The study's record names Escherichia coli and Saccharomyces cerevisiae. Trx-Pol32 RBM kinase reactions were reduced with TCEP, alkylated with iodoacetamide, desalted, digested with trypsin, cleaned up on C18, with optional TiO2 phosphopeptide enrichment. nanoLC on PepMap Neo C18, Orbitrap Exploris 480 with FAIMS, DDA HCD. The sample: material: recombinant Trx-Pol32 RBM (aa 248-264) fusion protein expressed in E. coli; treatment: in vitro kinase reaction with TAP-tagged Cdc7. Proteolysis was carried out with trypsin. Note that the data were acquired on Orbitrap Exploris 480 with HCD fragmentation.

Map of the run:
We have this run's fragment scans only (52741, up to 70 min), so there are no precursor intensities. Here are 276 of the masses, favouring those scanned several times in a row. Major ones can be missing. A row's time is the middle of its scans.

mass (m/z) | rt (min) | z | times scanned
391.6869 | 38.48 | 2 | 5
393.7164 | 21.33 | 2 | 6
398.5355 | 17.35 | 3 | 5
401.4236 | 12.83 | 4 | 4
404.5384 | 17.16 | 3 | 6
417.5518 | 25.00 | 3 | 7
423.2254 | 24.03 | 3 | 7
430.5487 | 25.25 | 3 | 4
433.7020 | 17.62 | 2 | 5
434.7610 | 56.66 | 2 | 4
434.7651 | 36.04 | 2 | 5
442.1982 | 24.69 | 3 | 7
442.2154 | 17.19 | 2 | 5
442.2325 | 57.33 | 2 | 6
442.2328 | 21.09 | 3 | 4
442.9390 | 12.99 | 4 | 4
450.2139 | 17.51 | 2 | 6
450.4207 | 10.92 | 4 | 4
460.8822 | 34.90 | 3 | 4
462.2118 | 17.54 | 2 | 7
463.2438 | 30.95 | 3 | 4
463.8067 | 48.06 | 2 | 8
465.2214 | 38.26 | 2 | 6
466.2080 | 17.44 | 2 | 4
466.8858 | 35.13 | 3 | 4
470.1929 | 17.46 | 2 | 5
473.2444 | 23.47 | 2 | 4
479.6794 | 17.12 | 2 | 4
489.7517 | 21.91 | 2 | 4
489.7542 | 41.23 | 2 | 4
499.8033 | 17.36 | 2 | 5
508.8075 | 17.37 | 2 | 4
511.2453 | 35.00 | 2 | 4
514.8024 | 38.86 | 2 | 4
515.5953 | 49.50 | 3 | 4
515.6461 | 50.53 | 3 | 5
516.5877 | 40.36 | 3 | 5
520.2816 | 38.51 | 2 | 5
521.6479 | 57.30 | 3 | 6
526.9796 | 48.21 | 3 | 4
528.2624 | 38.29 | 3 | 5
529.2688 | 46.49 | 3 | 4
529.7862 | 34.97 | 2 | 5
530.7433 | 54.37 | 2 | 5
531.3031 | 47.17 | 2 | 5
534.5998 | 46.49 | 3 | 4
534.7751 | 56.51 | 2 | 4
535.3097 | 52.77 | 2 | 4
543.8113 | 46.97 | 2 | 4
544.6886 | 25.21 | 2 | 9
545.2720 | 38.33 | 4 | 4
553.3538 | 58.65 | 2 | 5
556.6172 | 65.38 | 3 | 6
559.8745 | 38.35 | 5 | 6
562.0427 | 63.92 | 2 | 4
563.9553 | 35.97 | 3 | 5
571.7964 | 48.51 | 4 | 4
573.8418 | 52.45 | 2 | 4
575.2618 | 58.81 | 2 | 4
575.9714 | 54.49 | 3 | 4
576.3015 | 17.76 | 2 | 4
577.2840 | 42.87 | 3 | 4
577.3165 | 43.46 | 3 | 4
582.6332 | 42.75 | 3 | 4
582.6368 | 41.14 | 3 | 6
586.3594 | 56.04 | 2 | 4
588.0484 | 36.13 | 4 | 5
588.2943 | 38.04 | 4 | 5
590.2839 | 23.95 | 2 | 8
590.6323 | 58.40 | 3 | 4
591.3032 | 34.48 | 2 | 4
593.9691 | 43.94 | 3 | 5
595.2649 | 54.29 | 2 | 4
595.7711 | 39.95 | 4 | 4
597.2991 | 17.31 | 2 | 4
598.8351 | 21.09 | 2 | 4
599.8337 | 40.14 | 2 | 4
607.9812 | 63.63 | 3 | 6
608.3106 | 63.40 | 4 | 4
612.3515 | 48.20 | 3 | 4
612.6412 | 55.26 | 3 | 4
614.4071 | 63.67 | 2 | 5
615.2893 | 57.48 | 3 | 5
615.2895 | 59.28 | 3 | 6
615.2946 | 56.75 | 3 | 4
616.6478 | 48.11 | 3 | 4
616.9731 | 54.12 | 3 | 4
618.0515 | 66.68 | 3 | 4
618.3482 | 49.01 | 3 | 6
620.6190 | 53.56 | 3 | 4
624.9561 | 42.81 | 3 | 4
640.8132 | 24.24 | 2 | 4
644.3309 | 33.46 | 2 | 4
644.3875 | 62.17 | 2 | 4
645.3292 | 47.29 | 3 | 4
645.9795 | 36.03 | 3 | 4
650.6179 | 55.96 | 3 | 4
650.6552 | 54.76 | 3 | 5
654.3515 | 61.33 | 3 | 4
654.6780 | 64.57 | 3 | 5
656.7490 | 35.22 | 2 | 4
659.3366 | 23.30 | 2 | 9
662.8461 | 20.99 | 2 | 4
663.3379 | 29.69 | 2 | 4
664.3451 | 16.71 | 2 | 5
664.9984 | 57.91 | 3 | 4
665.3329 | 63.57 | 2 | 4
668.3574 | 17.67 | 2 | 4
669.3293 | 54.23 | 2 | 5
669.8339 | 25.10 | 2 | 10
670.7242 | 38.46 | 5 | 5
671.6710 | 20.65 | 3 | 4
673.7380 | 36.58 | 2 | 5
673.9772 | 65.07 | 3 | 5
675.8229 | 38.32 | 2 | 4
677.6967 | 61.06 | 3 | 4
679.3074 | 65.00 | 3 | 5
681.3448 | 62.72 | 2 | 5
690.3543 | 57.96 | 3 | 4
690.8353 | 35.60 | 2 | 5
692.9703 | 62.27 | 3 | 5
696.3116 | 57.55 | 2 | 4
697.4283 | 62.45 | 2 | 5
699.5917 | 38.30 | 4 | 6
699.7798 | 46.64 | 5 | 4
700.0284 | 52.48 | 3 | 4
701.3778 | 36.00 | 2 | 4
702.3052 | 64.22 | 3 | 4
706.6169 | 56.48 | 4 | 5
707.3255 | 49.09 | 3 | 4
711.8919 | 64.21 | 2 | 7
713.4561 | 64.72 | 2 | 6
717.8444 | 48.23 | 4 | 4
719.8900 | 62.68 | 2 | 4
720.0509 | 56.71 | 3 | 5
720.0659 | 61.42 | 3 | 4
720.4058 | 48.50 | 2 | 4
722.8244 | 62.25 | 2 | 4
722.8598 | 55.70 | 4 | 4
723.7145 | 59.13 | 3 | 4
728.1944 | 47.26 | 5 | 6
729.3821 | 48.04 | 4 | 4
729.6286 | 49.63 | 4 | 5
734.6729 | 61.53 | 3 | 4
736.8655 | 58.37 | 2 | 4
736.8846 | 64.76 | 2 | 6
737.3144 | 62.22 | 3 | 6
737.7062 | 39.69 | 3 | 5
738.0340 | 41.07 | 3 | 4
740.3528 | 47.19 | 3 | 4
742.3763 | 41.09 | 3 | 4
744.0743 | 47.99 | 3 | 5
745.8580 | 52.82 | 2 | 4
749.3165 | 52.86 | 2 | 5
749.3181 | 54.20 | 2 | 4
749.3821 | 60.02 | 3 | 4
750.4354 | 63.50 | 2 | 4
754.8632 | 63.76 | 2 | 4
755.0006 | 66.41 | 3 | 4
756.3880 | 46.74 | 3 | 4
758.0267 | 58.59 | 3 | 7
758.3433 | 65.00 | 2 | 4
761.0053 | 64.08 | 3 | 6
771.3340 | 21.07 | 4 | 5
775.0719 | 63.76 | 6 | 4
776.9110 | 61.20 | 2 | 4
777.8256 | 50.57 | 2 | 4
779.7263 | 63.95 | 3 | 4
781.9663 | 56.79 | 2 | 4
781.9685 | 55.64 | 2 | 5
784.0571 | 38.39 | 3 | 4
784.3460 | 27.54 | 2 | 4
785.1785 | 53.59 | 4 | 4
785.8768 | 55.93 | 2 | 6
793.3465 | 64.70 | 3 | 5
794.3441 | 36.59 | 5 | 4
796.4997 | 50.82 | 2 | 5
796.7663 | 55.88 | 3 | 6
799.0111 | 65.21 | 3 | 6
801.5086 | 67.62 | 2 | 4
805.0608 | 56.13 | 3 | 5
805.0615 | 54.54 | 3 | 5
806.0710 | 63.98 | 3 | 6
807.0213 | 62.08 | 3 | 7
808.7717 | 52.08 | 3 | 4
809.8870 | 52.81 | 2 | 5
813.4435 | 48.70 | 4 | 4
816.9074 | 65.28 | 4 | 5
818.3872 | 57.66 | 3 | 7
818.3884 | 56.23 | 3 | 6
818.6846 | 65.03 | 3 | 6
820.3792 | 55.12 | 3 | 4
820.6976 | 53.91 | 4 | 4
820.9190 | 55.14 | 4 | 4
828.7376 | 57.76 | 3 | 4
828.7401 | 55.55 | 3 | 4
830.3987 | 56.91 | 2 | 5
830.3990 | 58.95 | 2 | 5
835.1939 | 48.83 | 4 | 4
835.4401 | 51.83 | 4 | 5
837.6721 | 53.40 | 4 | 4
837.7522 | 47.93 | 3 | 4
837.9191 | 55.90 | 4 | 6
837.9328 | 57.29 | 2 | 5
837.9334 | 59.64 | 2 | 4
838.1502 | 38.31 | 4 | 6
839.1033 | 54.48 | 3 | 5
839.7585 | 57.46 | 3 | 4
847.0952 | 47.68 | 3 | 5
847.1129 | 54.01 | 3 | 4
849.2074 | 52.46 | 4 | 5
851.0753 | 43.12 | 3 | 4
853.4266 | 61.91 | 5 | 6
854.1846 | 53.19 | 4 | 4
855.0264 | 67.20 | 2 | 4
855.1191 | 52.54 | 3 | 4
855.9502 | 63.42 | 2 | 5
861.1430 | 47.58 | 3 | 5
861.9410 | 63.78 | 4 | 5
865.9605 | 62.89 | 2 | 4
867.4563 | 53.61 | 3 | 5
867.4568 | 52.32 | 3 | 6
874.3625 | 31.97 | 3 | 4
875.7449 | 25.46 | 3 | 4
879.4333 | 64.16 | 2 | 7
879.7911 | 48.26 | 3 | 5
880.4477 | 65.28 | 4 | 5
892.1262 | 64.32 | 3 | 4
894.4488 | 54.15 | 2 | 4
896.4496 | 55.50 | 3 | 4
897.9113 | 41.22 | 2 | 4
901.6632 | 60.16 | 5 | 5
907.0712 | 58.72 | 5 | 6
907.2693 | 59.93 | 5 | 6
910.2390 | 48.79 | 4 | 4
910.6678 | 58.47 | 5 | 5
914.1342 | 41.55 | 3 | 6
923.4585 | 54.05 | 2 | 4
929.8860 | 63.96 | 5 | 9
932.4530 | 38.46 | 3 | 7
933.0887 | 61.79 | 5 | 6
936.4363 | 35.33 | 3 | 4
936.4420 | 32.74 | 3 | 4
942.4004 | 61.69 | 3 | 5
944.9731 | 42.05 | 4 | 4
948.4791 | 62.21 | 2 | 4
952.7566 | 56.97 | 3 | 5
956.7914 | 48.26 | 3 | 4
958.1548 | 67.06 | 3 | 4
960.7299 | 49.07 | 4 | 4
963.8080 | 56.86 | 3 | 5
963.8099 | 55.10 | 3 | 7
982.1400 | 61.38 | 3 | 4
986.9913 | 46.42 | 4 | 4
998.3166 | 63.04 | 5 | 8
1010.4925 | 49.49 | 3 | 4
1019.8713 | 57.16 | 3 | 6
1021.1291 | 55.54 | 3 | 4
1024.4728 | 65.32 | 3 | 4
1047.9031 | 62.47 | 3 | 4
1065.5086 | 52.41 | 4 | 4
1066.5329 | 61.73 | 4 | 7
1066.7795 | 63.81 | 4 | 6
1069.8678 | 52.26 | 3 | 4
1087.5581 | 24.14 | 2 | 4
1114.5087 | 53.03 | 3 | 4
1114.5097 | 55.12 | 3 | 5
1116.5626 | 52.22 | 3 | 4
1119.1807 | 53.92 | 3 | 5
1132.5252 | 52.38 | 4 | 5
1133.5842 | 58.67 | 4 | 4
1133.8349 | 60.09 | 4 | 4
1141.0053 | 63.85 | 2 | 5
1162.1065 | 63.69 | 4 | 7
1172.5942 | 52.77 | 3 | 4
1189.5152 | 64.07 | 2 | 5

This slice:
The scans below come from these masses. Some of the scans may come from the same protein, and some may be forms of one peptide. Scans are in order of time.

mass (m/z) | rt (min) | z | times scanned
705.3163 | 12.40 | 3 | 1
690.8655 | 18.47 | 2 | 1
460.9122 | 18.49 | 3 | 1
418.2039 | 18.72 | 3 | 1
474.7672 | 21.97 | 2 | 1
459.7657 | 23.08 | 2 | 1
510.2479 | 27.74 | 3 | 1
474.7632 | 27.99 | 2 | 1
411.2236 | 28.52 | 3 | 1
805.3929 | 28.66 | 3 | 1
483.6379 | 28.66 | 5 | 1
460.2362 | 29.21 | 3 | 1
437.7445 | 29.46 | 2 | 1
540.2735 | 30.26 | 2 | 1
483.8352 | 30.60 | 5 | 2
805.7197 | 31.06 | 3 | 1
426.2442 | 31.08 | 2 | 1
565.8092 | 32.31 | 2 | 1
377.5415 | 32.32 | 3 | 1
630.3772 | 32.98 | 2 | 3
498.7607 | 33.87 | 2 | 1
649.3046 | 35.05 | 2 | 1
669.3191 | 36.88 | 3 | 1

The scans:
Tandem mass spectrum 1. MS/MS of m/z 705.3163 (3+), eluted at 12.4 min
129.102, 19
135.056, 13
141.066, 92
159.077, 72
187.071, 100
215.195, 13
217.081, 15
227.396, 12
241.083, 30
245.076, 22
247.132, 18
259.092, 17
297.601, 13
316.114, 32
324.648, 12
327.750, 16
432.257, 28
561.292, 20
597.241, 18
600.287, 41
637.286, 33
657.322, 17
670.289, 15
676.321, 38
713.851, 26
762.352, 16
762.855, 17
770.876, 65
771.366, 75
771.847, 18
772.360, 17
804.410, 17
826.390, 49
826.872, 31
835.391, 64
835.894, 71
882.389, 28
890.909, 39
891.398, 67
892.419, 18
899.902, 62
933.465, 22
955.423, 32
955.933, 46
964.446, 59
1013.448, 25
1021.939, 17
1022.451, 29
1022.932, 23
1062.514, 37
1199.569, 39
Sequence: ADEEENNLHEEKDEERK
How sure: 99%
Lower-ranked matches: none
Peak labels:
432.257 → y_3 +ERK
561.292 → y_4 +E
676.321 → y_5 +D
804.410 → y_6 +K
933.465 → y_7 +E
1062.514 → y_8 +E
1199.569 → y_9 +H
600.287 → y_9²⁺
713.851 → y_11²⁺ +NL
770.876 → y_12²⁺ +N
835.391 → y_13²⁺ +E
899.902 → y_14²⁺ +E
964.446 → y_15²⁺ +E
1021.939 → y_16²⁺ +D
187.071 → b_2 +AD
316.114 → b_3 +E
129.102 → y_1-H2O
762.352 → y_12-NH3²⁺
826.390 → y_13-H2O²⁺
826.872 → y_13-NH3²⁺
890.909 → y_14-H2O²⁺
891.398 → y_14-NH3²⁺
955.423 → y_15-H2O²⁺
955.933 → y_15-NH3²⁺
1013.448 → y_16-NH3²⁺
159.077 → a_2
217.081 → int. DE-CO
241.083 → int. EE-H2O
245.076 → int. DE
259.092 → int. EE
762.855 → y_12-NH3²⁺ iso1
835.894 → y_13²⁺ iso1

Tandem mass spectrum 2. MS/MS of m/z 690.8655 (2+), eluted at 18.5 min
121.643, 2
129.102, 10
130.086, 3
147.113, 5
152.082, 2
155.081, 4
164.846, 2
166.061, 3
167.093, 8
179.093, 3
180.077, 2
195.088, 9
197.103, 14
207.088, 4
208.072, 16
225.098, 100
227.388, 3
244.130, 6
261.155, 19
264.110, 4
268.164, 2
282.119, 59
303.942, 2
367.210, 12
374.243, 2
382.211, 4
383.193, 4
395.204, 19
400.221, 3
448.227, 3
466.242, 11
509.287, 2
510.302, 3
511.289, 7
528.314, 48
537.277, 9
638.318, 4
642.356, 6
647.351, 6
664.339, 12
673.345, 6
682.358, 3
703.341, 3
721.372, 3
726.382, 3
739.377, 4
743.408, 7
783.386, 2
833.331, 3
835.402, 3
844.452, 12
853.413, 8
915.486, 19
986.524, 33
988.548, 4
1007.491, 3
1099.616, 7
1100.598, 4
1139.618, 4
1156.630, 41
Sequence: SHGIAATTNPGLNK
How sure: 99%
Lower-ranked matches: none
Peak labels:
147.113 → y_1 +K
261.155 → y_2 +N
374.243 → y_3 +L
528.314 → y_5 +PG
642.356 → y_6 +N
743.408 → y_7 +T
844.452 → y_8 +T
915.486 → y_9 +A
986.524 → y_10 +A
1099.616 → y_11 +I
1156.630 → y_12 +G
647.351 → y_13²⁺ +H
225.098 → b_2 +SH
282.119 → b_3 +G
395.204 → b_4 +I
466.242 → b_5 +A
537.277 → b_6 +A
638.318 → b_7 +T
739.377 → b_8 +T
853.413 → b_9 +N
1007.491 → b_11 +PG
129.102 → y_1-H2O
130.086 → y_1-NH3
244.130 → y_2-NH3
511.289 → y_5-NH3
726.382 → y_7-NH3
1139.618 → y_12-NH3
207.088 → b_2-H2O
264.110 → b_3-H2O
448.227 → b_5-H2O
721.372 → b_8-H2O
835.402 → b_9-H2O
197.103 → a_2
367.210 → a_4
682.358 → precursor-NH3²⁺
155.081 → int. PG
167.093 → int. HG-CO
195.088 → int. HG
268.164 → int. PGL
382.211 → int. NPGL

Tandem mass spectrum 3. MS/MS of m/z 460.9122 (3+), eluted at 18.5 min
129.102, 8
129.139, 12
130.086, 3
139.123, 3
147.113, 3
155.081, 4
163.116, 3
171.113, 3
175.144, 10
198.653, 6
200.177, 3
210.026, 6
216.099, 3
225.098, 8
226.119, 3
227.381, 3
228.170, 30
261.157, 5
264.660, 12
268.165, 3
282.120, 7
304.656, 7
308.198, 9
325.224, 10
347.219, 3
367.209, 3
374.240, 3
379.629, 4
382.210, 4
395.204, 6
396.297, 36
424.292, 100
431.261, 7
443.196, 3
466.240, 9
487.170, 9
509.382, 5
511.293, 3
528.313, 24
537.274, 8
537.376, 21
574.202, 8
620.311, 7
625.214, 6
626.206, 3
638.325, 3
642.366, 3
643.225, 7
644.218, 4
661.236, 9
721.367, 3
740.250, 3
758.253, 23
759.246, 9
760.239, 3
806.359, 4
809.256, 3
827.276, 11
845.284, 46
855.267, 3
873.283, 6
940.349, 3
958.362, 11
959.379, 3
The same neutral mass as scan 2, at another charge and at about the same time. Recurring here: scan 2's b_4, b_5, b_6, b_7, y_1, y_2, y_3 and y_5.
Sequence: SHGIAATTNPGLNK
How sure: 99%
Lower-ranked matches: none
Peak labels:
147.113 → y_1 +K
261.157 → y_2 +N
374.240 → y_3 +L
431.261 → y_4 +G
528.313 → y_5 +P
264.660 → y_5²⁺
225.098 → b_2 +SH
282.120 → b_3 +G
395.204 → b_4 +I
466.240 → b_5 +A
537.274 → b_6 +A
638.325 → b_7 +T
129.102 → y_1-H2O
130.086 → y_1-NH3
511.293 → y_5-NH3
620.311 → b_7-H2O
721.367 → b_8-H2O
367.209 → a_4

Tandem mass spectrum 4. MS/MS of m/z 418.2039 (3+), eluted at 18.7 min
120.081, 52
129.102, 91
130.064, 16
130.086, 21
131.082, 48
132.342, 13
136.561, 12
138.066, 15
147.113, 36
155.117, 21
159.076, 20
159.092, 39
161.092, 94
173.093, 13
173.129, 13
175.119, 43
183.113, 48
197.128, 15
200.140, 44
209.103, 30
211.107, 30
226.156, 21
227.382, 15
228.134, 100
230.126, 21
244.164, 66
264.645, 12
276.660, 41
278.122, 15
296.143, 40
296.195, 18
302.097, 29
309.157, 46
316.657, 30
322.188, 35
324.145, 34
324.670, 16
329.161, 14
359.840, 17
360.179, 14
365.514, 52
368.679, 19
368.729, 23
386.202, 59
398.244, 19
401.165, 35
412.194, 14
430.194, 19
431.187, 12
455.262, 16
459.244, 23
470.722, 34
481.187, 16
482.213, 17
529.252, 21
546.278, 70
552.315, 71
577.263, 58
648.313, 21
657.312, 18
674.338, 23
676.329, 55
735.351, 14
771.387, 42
Sequence: SAHWPQSHFR
How sure: 99%
Lower-ranked matches: none
Peak labels:
175.119 → y_1 +R
322.188 → y_2 +F
459.244 → y_3 +H
230.126 → y_3²⁺
546.278 → y_4 +S
674.338 → y_5 +Q
771.387 → y_6 +P
386.202 → y_6²⁺
365.514 → y_8³⁺ +HW
159.076 → b_2 +SA
482.213 → b_4 +HW
529.252 → y_4-NH3
657.312 → y_5-NH3
329.161 → y_5-NH3²⁺
470.722 → y_7-NH3²⁺
278.122 → b_3-H2O
131.082 → a_2
412.194 → precursor-H2O³⁺
120.081 → F immonium
159.092 → W immonium

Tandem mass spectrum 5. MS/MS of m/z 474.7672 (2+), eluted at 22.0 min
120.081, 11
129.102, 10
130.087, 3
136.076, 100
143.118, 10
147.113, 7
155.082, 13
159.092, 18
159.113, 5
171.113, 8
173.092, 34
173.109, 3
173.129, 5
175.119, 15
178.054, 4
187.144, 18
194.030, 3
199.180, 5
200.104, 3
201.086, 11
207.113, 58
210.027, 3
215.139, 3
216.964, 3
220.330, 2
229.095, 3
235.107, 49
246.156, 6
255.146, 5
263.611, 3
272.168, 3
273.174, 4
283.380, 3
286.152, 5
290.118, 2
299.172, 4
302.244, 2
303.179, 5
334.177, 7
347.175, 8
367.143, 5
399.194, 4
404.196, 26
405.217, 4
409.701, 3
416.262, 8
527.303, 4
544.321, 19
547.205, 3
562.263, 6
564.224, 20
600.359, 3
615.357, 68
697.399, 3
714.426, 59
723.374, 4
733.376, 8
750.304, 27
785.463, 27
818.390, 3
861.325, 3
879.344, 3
Sequence: YAVAQIQR
How sure: 99%
Lower-ranked matches: none
Peak labels:
175.119 → y_1 +R
303.179 → y_2 +Q
416.262 → y_3 +I
544.321 → y_4 +Q
615.357 → y_5 +A
714.426 → y_6 +V
785.463 → y_7 +A
235.107 → b_2 +YA
334.177 → b_3 +V
405.217 → b_4 +A
286.152 → y_2-NH3
697.399 → y_6-NH3
207.113 → a_2
143.118 → int. AV-CO
171.113 → int. AV
200.104 → int. AQ
299.172 → int. VAQ
136.076 → Y immonium

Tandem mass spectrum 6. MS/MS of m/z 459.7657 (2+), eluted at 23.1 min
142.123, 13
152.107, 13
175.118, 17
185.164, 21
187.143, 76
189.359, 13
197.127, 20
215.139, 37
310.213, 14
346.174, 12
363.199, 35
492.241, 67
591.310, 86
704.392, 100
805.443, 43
Sequence: LTIVESTR
How sure: 99%
Lower-ranked matches: none
Peak labels:
175.118 → y_1 +R
363.199 → y_3 +ST
492.241 → y_4 +E
591.310 → y_5 +V
704.392 → y_6 +I
805.443 → y_7 +T
215.139 → b_2 +LT
346.174 → y_3-NH3
197.127 → b_2-H2O
310.213 → b_3-H2O
187.143 → a_2

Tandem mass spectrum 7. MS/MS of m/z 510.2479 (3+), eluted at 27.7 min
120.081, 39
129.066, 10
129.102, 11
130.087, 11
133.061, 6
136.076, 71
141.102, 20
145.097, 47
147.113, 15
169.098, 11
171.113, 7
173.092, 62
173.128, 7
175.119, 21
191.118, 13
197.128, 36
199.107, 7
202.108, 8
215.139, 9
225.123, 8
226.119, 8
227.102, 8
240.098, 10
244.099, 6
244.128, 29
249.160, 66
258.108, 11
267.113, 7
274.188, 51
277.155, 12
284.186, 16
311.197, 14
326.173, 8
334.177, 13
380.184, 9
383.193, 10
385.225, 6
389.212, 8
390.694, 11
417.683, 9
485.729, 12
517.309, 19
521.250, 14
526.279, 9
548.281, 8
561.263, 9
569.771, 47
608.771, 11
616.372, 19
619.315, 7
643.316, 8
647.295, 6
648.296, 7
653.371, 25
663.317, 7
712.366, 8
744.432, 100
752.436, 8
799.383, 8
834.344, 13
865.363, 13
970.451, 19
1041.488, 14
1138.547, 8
Sequence: TAAFPAGNSWHDVR
How sure: 99%
Lower-ranked matches: none
Peak labels:
175.119 → y_1 +R
274.188 → y_2 +V
389.212 → y_3 +D
526.279 → y_4 +H
712.366 → y_5 +W
799.383 → y_6 +S
970.451 → y_8 +GN
485.729 → y_8²⁺
1041.488 → y_9 +A
521.250 → y_9²⁺
1138.547 → y_10 +P
569.771 → y_10²⁺
643.316 → y_11²⁺ +F
173.092 → b_2 +TA
244.128 → b_3 +A
561.263 → y_10-NH3²⁺
226.119 → b_3-H2O
145.097 → a_2
120.081 → F immonium

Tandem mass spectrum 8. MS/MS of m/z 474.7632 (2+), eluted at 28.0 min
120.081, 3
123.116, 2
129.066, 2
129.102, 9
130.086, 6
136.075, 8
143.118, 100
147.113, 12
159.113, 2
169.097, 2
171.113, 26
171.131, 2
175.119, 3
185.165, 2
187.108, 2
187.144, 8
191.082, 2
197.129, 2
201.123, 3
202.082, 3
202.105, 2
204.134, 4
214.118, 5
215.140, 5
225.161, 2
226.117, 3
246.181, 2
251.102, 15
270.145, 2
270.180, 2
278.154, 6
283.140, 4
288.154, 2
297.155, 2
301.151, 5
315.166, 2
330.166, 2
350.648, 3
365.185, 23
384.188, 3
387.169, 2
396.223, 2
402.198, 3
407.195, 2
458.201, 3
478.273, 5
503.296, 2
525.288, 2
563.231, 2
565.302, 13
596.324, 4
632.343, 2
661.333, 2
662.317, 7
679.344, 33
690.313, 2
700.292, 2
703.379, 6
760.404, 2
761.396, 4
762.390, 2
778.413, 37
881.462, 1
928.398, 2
Sequence: GIVNSISMK
How sure: 99%
Lower-ranked matches: none
Peak labels:
147.113 → y_1 +K
278.154 → y_2 +M
365.185 → y_3 +S
478.273 → y_4 +I
565.302 → y_5 +S
679.344 → y_6 +N
778.413 → y_7 +V
171.113 → b_2 +GI
270.180 → b_3 +V
129.102 → y_1-H2O
130.086 → y_1-NH3
661.333 → y_6-H2O
662.317 → y_6-NH3
760.404 → y_7-H2O
143.118 → a_2
201.123 → int. SI
202.082 → int. NS
214.118 → int. VN
270.145 → int. SIS-H2O
283.140 → int. VNS-H2O
288.154 → int. SIS
301.151 → int. VNS
402.198 → int. NSIS
Probable second peptide in the scan: GSVAEWAVK, charge 2, m/z 473.75; its peaks: y_2 246.181, b_4 315.166, y_4 503.296, y_5 632.343, y_6 703.379

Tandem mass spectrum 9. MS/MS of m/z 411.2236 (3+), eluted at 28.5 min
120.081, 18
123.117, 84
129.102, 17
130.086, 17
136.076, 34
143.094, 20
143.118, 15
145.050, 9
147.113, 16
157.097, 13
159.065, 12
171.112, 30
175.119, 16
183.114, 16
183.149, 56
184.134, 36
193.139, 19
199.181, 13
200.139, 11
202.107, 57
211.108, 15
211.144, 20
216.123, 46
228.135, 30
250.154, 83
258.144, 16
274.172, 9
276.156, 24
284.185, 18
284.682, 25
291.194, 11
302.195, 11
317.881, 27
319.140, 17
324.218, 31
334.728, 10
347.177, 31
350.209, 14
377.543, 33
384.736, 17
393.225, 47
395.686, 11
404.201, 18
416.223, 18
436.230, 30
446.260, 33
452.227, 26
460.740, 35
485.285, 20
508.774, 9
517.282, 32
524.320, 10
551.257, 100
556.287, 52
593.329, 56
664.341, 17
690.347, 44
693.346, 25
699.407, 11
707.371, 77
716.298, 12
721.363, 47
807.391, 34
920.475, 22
Sequence: TPILNHYFAR
How sure: 99%
Lower-ranked matches: none
Peak labels:
175.119 → y_1 +R
393.225 → y_3 +FA
556.287 → y_4 +Y
693.346 → y_5 +H
347.177 → y_5²⁺
807.391 → y_6 +N
404.201 → y_6²⁺
920.475 → y_7 +L
460.740 → y_7²⁺
517.282 → y_8²⁺ +I
377.543 → y_9³⁺ +P
395.686 → y_6-NH3²⁺
452.227 → y_7-NH3²⁺
508.774 → y_8-NH3²⁺
171.112 → a_2
120.081 → F immonium
136.076 → Y immonium

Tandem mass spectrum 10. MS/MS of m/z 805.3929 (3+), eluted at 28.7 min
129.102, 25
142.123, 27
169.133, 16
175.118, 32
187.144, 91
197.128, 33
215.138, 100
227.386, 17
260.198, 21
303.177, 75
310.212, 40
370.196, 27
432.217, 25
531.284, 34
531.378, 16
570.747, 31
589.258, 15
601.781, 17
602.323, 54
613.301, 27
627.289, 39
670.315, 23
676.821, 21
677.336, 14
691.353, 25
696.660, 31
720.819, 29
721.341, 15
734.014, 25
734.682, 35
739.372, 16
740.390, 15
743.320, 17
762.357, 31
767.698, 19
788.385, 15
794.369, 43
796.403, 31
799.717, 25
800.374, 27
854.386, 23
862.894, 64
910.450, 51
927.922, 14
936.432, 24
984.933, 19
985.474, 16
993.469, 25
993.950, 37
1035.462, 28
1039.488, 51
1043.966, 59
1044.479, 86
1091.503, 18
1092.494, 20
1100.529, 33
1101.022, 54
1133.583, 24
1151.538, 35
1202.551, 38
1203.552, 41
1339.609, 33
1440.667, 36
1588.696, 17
Sequence: LTLTNFHFTHYENGHAVEQR
How sure: 99%
Lower-ranked matches: none
Peak labels:
175.118 → y_1 +R
303.177 → y_2 +Q
432.217 → y_3 +E
531.284 → y_4 +V
602.323 → y_5 +A
739.372 → y_6 +H
370.196 → y_6²⁺
796.403 → y_7 +G
910.450 → y_8 +N
1039.488 → y_9 +E
1202.551 → y_10 +Y
601.781 → y_10²⁺
1339.609 → y_11 +H
670.315 → y_11²⁺
1440.667 → y_12 +T
794.369 → y_13²⁺ +F
862.894 → y_14²⁺ +H
936.432 → y_15²⁺ +F
993.469 → y_16²⁺ +N
1043.966 → y_17²⁺ +T
1100.529 → y_18²⁺ +L
734.014 → y_18³⁺
767.698 → y_19³⁺ +T
215.138 → b_2 +LT
854.386 → y_14-NH3²⁺
927.922 → y_15-NH3²⁺
984.933 → y_16-NH3²⁺
1035.462 → y_17-NH3²⁺
1091.503 → y_18-H2O²⁺
197.128 → b_2-H2O
310.212 → b_3-H2O
187.144 → a_2
799.717 → precursor-NH3³⁺
1101.022 → y_18²⁺ iso1
1203.552 → y_10 iso1

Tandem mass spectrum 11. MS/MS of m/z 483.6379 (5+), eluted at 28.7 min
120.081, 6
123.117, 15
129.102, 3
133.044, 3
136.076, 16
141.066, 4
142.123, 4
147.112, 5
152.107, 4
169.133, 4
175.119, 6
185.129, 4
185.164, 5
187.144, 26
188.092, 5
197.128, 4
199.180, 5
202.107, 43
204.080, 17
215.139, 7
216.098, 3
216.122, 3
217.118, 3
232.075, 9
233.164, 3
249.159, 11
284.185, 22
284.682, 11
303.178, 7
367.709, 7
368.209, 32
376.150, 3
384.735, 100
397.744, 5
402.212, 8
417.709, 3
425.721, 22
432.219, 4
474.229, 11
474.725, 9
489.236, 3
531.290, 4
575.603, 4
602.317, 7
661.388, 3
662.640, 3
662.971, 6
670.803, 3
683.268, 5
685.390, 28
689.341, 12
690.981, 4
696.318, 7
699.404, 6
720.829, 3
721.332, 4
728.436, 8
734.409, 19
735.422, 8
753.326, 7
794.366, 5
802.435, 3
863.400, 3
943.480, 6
Same neutral mass as scan 10, in a different charge state and at about the same time. Shared peaks include that scan's b_2, y_1, y_2, y_3, y_4, y_5 and y_13²⁺.
Sequence: LTLTNFHFTHYENGHAVEQR
How sure: 99%
Lower-ranked matches: none
Peak labels:
175.119 → y_1 +R
303.178 → y_2 +Q
432.219 → y_3 +E
531.290 → y_4 +V
602.317 → y_5 +A
720.829 → y_12²⁺
794.366 → y_13²⁺ +F
575.603 → y_14³⁺ +H
662.640 → y_16³⁺ +NF
696.318 → y_17³⁺ +T
215.139 → b_2 +LT
197.128 → b_2-H2O
187.144 → a_2
120.081 → F immonium
136.076 → Y immonium
662.971 → y_16³⁺ iso1
721.332 → y_12²⁺ iso1

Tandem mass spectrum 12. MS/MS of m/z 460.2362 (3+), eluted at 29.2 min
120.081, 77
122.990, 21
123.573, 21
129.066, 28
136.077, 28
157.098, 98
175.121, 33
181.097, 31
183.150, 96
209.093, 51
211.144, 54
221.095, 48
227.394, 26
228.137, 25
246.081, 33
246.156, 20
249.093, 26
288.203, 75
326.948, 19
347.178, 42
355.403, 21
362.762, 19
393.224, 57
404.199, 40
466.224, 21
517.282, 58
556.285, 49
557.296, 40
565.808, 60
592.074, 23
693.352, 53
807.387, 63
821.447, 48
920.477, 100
Compared with scan 9, the neutral mass is about 147.04 Da heavier. Shared peaks include that scan's y_3, y_4, y_5, y_5²⁺, y_6, y_6²⁺, y_7 and y_8²⁺.
Sequence: M(+15.99)TPILNHYFAR
How sure: 99%
Lower-ranked matches: none
Peak labels:
175.121 → y_1 +R
246.156 → y_2 +A
393.224 → y_3 +F
556.285 → y_4 +Y
693.352 → y_5 +H
347.178 → y_5²⁺
807.387 → y_6 +N
404.199 → y_6²⁺
920.477 → y_7 +L
517.282 → y_8²⁺ +I
565.808 → y_9²⁺ +P
249.093 → b_2 +M(+15.99)T
557.296 → y_9-NH3²⁺
221.095 → a_2
183.150 → int. PI-CO
211.144 → int. PI
228.137 → int. LN
120.081 → F immonium
136.077 → Y immonium

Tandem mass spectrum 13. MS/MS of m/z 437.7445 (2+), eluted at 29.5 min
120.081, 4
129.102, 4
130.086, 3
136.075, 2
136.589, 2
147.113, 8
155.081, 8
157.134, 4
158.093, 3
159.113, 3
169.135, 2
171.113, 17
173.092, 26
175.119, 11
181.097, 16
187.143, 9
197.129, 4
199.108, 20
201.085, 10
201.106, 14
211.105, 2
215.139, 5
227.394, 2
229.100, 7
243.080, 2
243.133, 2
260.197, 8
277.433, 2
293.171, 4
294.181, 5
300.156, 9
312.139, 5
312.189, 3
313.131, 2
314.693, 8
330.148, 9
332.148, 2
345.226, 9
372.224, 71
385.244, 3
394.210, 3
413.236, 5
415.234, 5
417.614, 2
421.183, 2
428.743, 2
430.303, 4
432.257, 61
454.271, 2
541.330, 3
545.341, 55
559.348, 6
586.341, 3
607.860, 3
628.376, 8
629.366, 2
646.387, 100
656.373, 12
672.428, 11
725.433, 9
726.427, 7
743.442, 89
Sequence: MPTISGLR
How sure: 99%
Lower-ranked matches: none
Peak labels:
175.119 → y_1 +R
345.226 → y_3 +GL
432.257 → y_4 +S
545.341 → y_5 +I
646.387 → y_6 +T
743.442 → y_7 +P
372.224 → y_7²⁺
229.100 → b_2 +MP
330.148 → b_3 +T
158.093 → y_1-NH3
415.234 → y_4-NH3
628.376 → y_6-H2O
629.366 → y_6-NH3
314.693 → y_6-H2O²⁺
725.433 → y_7-H2O
312.139 → b_3-H2O
201.106 → a_2
428.743 → precursor-H2O²⁺
171.113 → int. GL
181.097 → int. PT-H2O
187.143 → int. TI-CO
197.129 → int. TI-H2O
199.108 → int. PT
215.139 → int. TI
294.181 → int. PTI-H2O
312.189 → int. PTI

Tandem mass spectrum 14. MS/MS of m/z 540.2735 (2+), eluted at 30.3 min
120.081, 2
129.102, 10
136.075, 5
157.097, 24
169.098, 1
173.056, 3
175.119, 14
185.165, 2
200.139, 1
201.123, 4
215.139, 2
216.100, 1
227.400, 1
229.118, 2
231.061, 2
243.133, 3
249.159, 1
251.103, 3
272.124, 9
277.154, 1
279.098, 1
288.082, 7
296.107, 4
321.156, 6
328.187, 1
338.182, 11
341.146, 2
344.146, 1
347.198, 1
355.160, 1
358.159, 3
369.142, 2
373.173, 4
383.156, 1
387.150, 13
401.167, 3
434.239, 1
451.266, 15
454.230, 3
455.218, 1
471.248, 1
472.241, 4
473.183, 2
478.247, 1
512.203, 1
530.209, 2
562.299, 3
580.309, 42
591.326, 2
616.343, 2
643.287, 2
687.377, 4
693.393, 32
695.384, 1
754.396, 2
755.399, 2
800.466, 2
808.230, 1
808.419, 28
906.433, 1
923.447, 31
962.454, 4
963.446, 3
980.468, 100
Sequence: VGDDIEIYR
How sure: 99%
Lower-ranked matches: none
Peak labels:
175.119 → y_1 +R
338.182 → y_2 +Y
451.266 → y_3 +I
580.309 → y_4 +E
693.393 → y_5 +I
347.198 → y_5²⁺
808.419 → y_6 +D
923.447 → y_7 +D
980.468 → y_8 +G
157.097 → b_2 +VG
272.124 → b_3 +D
387.150 → b_4 +D
321.156 → y_2-NH3
434.239 → y_3-NH3
562.299 → y_4-H2O
962.454 → y_8-H2O
963.446 → y_8-NH3
369.142 → b_4-H2O
129.102 → a_2
173.056 → int. GD
201.123 → int. DI-CO
215.139 → int. IE-CO
229.118 → int. DI
231.061 → int. DD
243.133 → int. IE
249.159 → int. IY-CO
277.154 → int. IY
288.082 → int. GDD
344.146 → int. DDI
358.159 → int. DIE
401.167 → int. GDDI
471.248 → int. DIEI
136.075 → Y immonium

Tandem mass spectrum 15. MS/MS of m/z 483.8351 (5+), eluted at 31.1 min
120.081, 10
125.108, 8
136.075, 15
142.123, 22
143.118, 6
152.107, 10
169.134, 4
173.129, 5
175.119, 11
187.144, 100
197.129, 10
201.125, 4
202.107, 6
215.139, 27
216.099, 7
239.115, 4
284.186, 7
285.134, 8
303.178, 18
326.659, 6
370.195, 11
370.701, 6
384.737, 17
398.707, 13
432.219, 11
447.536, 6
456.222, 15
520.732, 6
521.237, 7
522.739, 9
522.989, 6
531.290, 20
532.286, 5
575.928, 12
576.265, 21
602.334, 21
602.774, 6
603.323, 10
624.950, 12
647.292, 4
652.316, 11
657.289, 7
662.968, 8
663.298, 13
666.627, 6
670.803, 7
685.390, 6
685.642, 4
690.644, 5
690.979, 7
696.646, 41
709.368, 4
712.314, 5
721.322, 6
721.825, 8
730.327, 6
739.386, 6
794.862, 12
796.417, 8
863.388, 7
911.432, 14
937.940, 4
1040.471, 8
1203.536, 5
Relative to scan 10, the neutral mass is about 0.98 Da heavier. The peaks in common include scan 10's y_1, y_2, y_3, y_4, y_5, y_6, y_6²⁺ and y_7. Shifted by that mass, divided by the ion's charge: scan 10's y_8 to 911.432, y_9 to 1040.471, y_10 to 1203.536, y_11²⁺ to 670.803, y_13²⁺ to 794.862.
Sequence: LTLTNFHFTHYEN(+0.98)GHAVEQR
How sure: 99%
Lower-ranked matches: none
Peak labels:
175.119 → y_1 +R
303.178 → y_2 +Q
432.219 → y_3 +E
531.290 → y_4 +V
602.334 → y_5 +A
739.386 → y_6 +H
370.195 → y_6²⁺
796.417 → y_7 +G
398.707 → y_7²⁺
911.432 → y_8 +N(+0.98)
456.222 → y_8²⁺
1040.471 → y_9 +E
520.732 → y_9²⁺
1203.536 → y_10 +Y
670.803 → y_11²⁺ +H
447.536 → y_11³⁺
721.322 → y_12²⁺ +T
794.862 → y_13²⁺ +F
863.388 → y_14²⁺ +H
575.928 → y_14³⁺
624.950 → y_15³⁺ +F
662.968 → y_16³⁺ +N
696.646 → y_17³⁺ +T
215.139 → b_2 +LT
712.314 → y_12-H2O²⁺
197.129 → b_2-H2O
187.144 → a_2
216.099 → int. TN
239.115 → int. TH
285.134 → int. FH
120.081 → F immonium
136.075 → Y immonium
521.237 → y_9²⁺ iso1
576.265 → y_14³⁺ iso1
663.298 → y_16³⁺ iso1
721.825 → y_12²⁺ iso1

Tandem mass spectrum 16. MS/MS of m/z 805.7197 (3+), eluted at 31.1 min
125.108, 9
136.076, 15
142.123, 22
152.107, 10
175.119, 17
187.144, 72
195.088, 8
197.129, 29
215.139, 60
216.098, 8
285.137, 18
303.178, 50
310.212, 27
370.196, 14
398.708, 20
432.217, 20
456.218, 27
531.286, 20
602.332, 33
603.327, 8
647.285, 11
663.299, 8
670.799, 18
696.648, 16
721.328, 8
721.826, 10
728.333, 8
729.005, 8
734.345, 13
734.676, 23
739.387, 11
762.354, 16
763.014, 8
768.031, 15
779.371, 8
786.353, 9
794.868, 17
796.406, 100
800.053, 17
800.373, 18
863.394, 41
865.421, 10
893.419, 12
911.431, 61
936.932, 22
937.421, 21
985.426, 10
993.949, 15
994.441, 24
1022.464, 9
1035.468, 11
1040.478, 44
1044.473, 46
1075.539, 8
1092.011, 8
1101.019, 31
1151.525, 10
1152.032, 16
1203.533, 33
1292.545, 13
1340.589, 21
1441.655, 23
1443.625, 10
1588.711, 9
Same neutral mass as scan 15, in a different charge state and at about the same time. Recurring here: scan 15's y_8²⁺, y_9, y_10, y_11²⁺, y_12²⁺, y_13²⁺, y_14²⁺ and y_17³⁺.
Sequence: LTLTNFHFTHYEN(+0.98)GHAVEQR
How sure: 99%
Lower-ranked matches: none
Peak labels:
175.119 → y_1 +R
303.178 → y_2 +Q
432.217 → y_3 +E
531.286 → y_4 +V
602.332 → y_5 +A
739.387 → y_6 +H
370.196 → y_6²⁺
796.406 → y_7 +G
398.708 → y_7²⁺
911.431 → y_8 +N(+0.98)
456.218 → y_8²⁺
1040.478 → y_9 +E
1203.533 → y_10 +Y
1340.589 → y_11 +H
670.799 → y_11²⁺
1441.655 → y_12 +T
721.328 → y_12²⁺
1588.711 → y_13 +F
794.868 → y_13²⁺
863.394 → y_14²⁺ +H
936.932 → y_15²⁺ +F
993.949 → y_16²⁺ +N
1044.473 → y_17²⁺ +T
696.648 → y_17³⁺
1101.019 → y_18²⁺ +L
734.345 → y_18³⁺
1151.525 → y_19²⁺ +T
768.031 → y_19³⁺
215.139 → b_2 +LT
1075.539 → b_9
779.371 → y_7-NH3
893.419 → y_8-H2O
1022.464 → y_9-H2O
786.353 → y_13-NH3²⁺
985.426 → y_16-NH3²⁺
1035.468 → y_17-H2O²⁺
1092.011 → y_18-H2O²⁺
197.129 → b_2-H2O
310.212 → b_3-H2O
187.144 → a_2
800.053 → precursor-NH3³⁺
195.088 → int. GH
216.098 → int. TN
285.137 → int. FH
136.076 → Y immonium
721.826 → y_12²⁺ iso1
734.676 → y_18³⁺ iso1
994.441 → y_16²⁺ iso1
1152.032 → y_19²⁺ iso1

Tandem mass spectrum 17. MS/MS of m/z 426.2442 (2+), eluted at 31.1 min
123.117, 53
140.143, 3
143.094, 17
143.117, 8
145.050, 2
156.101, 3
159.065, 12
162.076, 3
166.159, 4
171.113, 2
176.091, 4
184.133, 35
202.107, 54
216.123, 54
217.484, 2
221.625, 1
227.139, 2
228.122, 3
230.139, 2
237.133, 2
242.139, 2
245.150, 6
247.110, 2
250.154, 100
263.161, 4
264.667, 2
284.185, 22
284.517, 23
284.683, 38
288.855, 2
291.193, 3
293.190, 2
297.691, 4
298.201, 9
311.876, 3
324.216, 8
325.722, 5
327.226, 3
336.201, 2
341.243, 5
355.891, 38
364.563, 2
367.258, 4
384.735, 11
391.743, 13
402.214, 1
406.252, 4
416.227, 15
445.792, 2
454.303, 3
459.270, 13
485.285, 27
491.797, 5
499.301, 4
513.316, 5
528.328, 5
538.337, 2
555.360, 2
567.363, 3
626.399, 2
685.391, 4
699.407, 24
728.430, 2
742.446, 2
Sequence: none found

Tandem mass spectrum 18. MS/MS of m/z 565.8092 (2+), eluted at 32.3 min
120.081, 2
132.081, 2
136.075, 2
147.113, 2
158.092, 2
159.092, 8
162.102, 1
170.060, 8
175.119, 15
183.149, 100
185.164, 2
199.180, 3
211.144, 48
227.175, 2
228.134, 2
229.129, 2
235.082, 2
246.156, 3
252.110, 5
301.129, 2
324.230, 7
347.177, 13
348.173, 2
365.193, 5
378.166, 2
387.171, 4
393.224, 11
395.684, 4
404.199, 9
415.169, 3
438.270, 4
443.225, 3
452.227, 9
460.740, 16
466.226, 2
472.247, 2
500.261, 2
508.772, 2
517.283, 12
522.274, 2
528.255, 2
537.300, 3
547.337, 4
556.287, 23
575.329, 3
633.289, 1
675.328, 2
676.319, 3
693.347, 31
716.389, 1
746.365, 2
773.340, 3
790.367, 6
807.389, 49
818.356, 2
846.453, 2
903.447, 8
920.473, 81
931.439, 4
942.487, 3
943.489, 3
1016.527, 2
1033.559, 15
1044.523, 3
Against scan 9, the neutral mass is about 101.05 Da lighter. Recurring here: that scan's y_4, y_5, y_5²⁺, y_6, y_6²⁺, y_7, y_7²⁺ and y_8²⁺.
Sequence: PILNHYFAR
How sure: 99%
Lower-ranked matches: none
Peak labels:
175.119 → y_1 +R
246.156 → y_2 +A
393.224 → y_3 +F
556.287 → y_4 +Y
693.347 → y_5 +H
347.177 → y_5²⁺
807.389 → y_6 +N
404.199 → y_6²⁺
920.473 → y_7 +L
460.740 → y_7²⁺
1033.559 → y_8 +I
517.283 → y_8²⁺
211.144 → b_2 +PI
324.230 → b_3 +L
438.270 → b_4 +N
575.329 → b_5 +H
158.092 → y_1-NH3
229.129 → y_2-NH3
676.319 → y_5-NH3
790.367 → y_6-NH3
395.684 → y_6-NH3²⁺
903.447 → y_7-NH3
452.227 → y_7-NH3²⁺
1016.527 → y_8-NH3
508.772 → y_8-NH3²⁺
183.149 → a_2
547.337 → a_5
199.180 → int. IL-CO
227.175 → int. IL
228.134 → int. LN
252.110 → int. NH
301.129 → int. HY
365.193 → int. LNH
415.169 → int. NHY
528.255 → int. LNHY
120.081 → F immonium
136.075 → Y immonium

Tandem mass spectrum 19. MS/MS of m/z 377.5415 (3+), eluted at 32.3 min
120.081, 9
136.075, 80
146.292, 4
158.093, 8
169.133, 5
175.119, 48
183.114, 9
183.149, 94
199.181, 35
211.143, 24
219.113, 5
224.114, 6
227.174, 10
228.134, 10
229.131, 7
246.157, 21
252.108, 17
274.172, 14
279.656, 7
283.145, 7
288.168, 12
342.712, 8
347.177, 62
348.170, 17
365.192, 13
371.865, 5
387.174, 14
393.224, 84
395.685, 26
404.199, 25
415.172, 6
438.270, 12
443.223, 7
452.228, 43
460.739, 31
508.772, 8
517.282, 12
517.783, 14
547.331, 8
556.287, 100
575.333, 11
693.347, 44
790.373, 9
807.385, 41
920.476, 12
Same neutral mass as scan 18, in a different charge state and at about the same time. Shared peaks include that scan's y_4, y_5, y_5²⁺, y_6, y_6²⁺, y_7, y_7²⁺ and y_8²⁺.
Sequence: PILNHYFAR
How sure: 99%
Lower-ranked matches: none
Peak labels:
175.119 → y_1 +R
246.157 → y_2 +A
393.224 → y_3 +F
556.287 → y_4 +Y
693.347 → y_5 +H
347.177 → y_5²⁺
807.385 → y_6 +N
404.199 → y_6²⁺
920.476 → y_7 +L
460.739 → y_7²⁺
517.282 → y_8²⁺ +I
211.143 → b_2 +PI
438.270 → b_4 +LN
575.333 → b_5 +H
288.168 → b_5²⁺
158.093 → y_1-NH3
229.131 → y_2-NH3
395.685 → y_6-NH3²⁺
452.228 → y_7-NH3²⁺
508.772 → y_8-NH3²⁺
279.656 → b_5-NH3²⁺
183.149 → a_2
547.331 → a_5
371.865 → precursor-NH3³⁺
199.181 → int. IL-CO
219.113 → int. FA
224.114 → int. NH-CO
227.174 → int. IL
228.134 → int. LN
252.108 → int. NH
365.192 → int. LNH
415.172 → int. NHY
120.081 → F immonium
136.075 → Y immonium
517.783 → y_8²⁺ iso1

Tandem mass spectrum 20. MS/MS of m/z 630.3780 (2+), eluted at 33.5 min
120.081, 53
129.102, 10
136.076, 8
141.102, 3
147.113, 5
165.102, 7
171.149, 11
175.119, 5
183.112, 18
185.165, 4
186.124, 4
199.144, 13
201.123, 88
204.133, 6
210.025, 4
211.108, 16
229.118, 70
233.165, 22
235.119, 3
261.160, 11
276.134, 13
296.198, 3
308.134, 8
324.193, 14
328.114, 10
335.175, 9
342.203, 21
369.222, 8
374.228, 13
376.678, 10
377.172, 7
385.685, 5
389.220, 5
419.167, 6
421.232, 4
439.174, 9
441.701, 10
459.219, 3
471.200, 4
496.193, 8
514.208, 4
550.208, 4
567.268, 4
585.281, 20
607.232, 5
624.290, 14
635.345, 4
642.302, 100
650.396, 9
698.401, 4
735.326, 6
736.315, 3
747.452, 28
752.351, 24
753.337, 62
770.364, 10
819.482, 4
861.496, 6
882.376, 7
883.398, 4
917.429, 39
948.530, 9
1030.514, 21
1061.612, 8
Sequence: VVLSNPPALPPR
How sure: 90%
Lower-ranked matches: none
Peak labels:
175.119 → y_1 +R
369.222 → y_3 +PP
650.396 → y_6 +PAL
747.452 → y_7 +P
374.228 → y_7²⁺
861.496 → y_8 +N
948.530 → y_9 +S
1061.612 → y_10 +L
199.144 → b_2 +VV
171.149 → a_2

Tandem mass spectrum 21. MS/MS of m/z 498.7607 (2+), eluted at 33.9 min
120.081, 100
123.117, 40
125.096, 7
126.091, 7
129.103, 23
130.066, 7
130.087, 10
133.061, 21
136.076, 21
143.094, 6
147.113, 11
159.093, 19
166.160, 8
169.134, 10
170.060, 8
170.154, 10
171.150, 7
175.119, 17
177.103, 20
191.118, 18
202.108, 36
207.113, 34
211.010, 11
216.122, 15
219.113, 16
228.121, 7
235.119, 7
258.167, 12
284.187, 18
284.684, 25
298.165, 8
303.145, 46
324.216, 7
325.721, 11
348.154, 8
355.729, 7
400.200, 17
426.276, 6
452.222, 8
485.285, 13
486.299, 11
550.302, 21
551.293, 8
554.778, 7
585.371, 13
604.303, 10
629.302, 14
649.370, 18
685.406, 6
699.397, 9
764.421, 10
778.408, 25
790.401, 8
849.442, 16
Sequence: FAEVVFER
How sure: 99%
Lower-ranked matches: none
Peak labels:
175.119 → y_1 +R
550.302 → y_4 +VFE
649.370 → y_5 +V
778.408 → y_6 +E
849.442 → y_7 +A
219.113 → b_2 +FA
348.154 → b_3 +E
191.118 → a_2
120.081 → F immonium

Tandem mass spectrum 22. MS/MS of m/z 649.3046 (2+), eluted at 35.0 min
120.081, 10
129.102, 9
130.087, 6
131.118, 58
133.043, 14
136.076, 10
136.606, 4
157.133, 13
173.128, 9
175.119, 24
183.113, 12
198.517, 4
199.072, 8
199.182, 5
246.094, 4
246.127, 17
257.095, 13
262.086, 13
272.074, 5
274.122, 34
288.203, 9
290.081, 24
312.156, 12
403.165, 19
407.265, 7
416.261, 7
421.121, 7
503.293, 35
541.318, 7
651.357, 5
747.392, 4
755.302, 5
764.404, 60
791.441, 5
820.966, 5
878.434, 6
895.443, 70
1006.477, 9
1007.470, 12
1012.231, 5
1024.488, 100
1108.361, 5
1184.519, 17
Sequence: LC(+57.02)EMNFSQLR
How sure: 99%
Lower-ranked matches: none
Peak labels:
175.119 → y_1 +R
288.203 → y_2 +L
416.261 → y_3 +Q
503.293 → y_4 +S
764.404 → y_6 +NF
895.443 → y_7 +M
1024.488 → y_8 +E
1184.519 → y_9 +C(+57.02)
274.122 → b_2 +LC(+57.02)
403.165 → b_3 +E
1006.477 → y_8-H2O
1007.470 → y_8-NH3
246.127 → a_2
262.086 → int. C(+57.02)E-CO
290.081 → int. C(+57.02)E
421.121 → int. C(+57.02)EM
120.081 → F immonium
133.043 → C(cam) immonium

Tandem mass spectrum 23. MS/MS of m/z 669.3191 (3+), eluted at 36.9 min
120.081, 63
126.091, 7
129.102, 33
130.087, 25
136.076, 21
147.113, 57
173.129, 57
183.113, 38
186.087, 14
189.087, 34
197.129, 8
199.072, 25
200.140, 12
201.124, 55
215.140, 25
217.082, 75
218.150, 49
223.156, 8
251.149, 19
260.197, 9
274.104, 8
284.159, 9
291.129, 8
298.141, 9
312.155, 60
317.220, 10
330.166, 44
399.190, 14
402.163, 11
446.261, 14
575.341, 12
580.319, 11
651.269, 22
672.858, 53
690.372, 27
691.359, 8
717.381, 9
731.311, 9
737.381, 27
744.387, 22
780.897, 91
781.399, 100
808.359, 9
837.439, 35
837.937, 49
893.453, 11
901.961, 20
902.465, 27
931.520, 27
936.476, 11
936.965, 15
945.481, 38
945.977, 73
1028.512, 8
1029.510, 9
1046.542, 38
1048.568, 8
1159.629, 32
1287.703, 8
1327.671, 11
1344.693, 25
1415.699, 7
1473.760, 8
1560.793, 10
Sequence: DTVGNNIGVYDNPNDLSAK
How sure: 90%
Lower-ranked matches: none
Peak labels:
147.113 → y_1 +K
218.150 → y_2 +A
744.387 → y_7
217.082 → b_2 +DT
129.102 → y_1-H2O
130.087 → y_1-NH3
200.140 → y_2-H2O
201.124 → y_2-NH3
936.965 → y_18-H2O²⁺
199.072 → b_2-H2O
298.141 → b_3-H2O
189.087 → a_2
136.076 → Y immonium
Probable second peptide in the scan: ISELSEGQIDTLRDEVAK, charge 3, m/z 668.35; its peaks: y_3 317.220, b_3 330.166, y_4 446.261, y_8 931.520, y_9 1046.542, y_10 1159.629, y_13 1473.760, y_14 1560.793

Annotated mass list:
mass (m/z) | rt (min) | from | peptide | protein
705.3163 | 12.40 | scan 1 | ADEEENNLHEEKDEERK | fdoH
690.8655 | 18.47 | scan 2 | SHGIAATTNPGLNK | iap
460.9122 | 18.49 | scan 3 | SHGIAATTNPGLNK | iap
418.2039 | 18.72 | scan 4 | SAHWPQSHFR | nhoA
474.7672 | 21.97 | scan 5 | YAVAQIQR | metH
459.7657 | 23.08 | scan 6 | LTIVESTR | yqiB
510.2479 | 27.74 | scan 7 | TAAFPAGNSWHDVR | a variant or close relative of iap
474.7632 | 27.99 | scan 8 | GIVNSISMK | metH
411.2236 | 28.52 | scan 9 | TPILNHYFAR | nhoA
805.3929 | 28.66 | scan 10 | LTLTNFHFTHYENGHAVEQR | nhoA
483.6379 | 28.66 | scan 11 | LTLTNFHFTHYENGHAVEQR | nhoA
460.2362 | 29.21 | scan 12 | M(+15.99)TPILNHYFAR | nhoA
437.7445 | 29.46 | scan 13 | MPTISGLR | glnS
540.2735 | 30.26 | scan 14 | VGDDIEIYR | metH
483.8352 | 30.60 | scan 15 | LTLTNFHFTHYEN(+0.98)GHAVEQR | nhoA
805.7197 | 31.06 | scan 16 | LTLTNFHFTHYEN(+0.98)GHAVEQR | nhoA
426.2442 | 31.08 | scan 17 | unknown | -
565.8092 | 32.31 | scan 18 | PILNHYFAR | nhoA
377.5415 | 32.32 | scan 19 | PILNHYFAR | nhoA
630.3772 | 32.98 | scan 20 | VVLSNPPALPPR | nhoA
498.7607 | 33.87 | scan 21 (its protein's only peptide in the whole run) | FAEVVFER | bglA (rests on one peptide)
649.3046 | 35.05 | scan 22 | LC(+57.02)EMNFSQLR | yqiB
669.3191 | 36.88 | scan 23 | DTVGNNIGVYDNPNDLSAK | fdoH

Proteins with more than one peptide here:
- Scans 1 and 23: 2 peptides of Formate dehydrogenase-O iron-sulfur subunit (fdoH, P0AAJ5). These scans cover residues 57-75 and 284-300 of its 300 residues.
- Scans 2, 3 and 7: 2 peptides of Alkaline phosphatase isozyme conversion protein (iap, P10423) or of its close relatives.
- Scans 4, 9, 10, 11, 12, 15, 16, 18, 19 and 20: 6 peptides of Arylamine N-acetyltransferase (nhoA, P77567). These scans cover residues 1-11, 94-105, 191-200 and 215-234 of its 281 residues.
- Scans 5, 8 and 14: 3 peptides of Methionine synthase (metH, P13009). These scans cover residues 452-460, 1007-1015 and 1190-1197 of its 1227 residues.
- Scans 6 and 22: 2 peptides of Uncharacterized protein YqiB (yqiB, P0ADU9). These scans cover residues 14-23 and 47-54 of its 140 residues.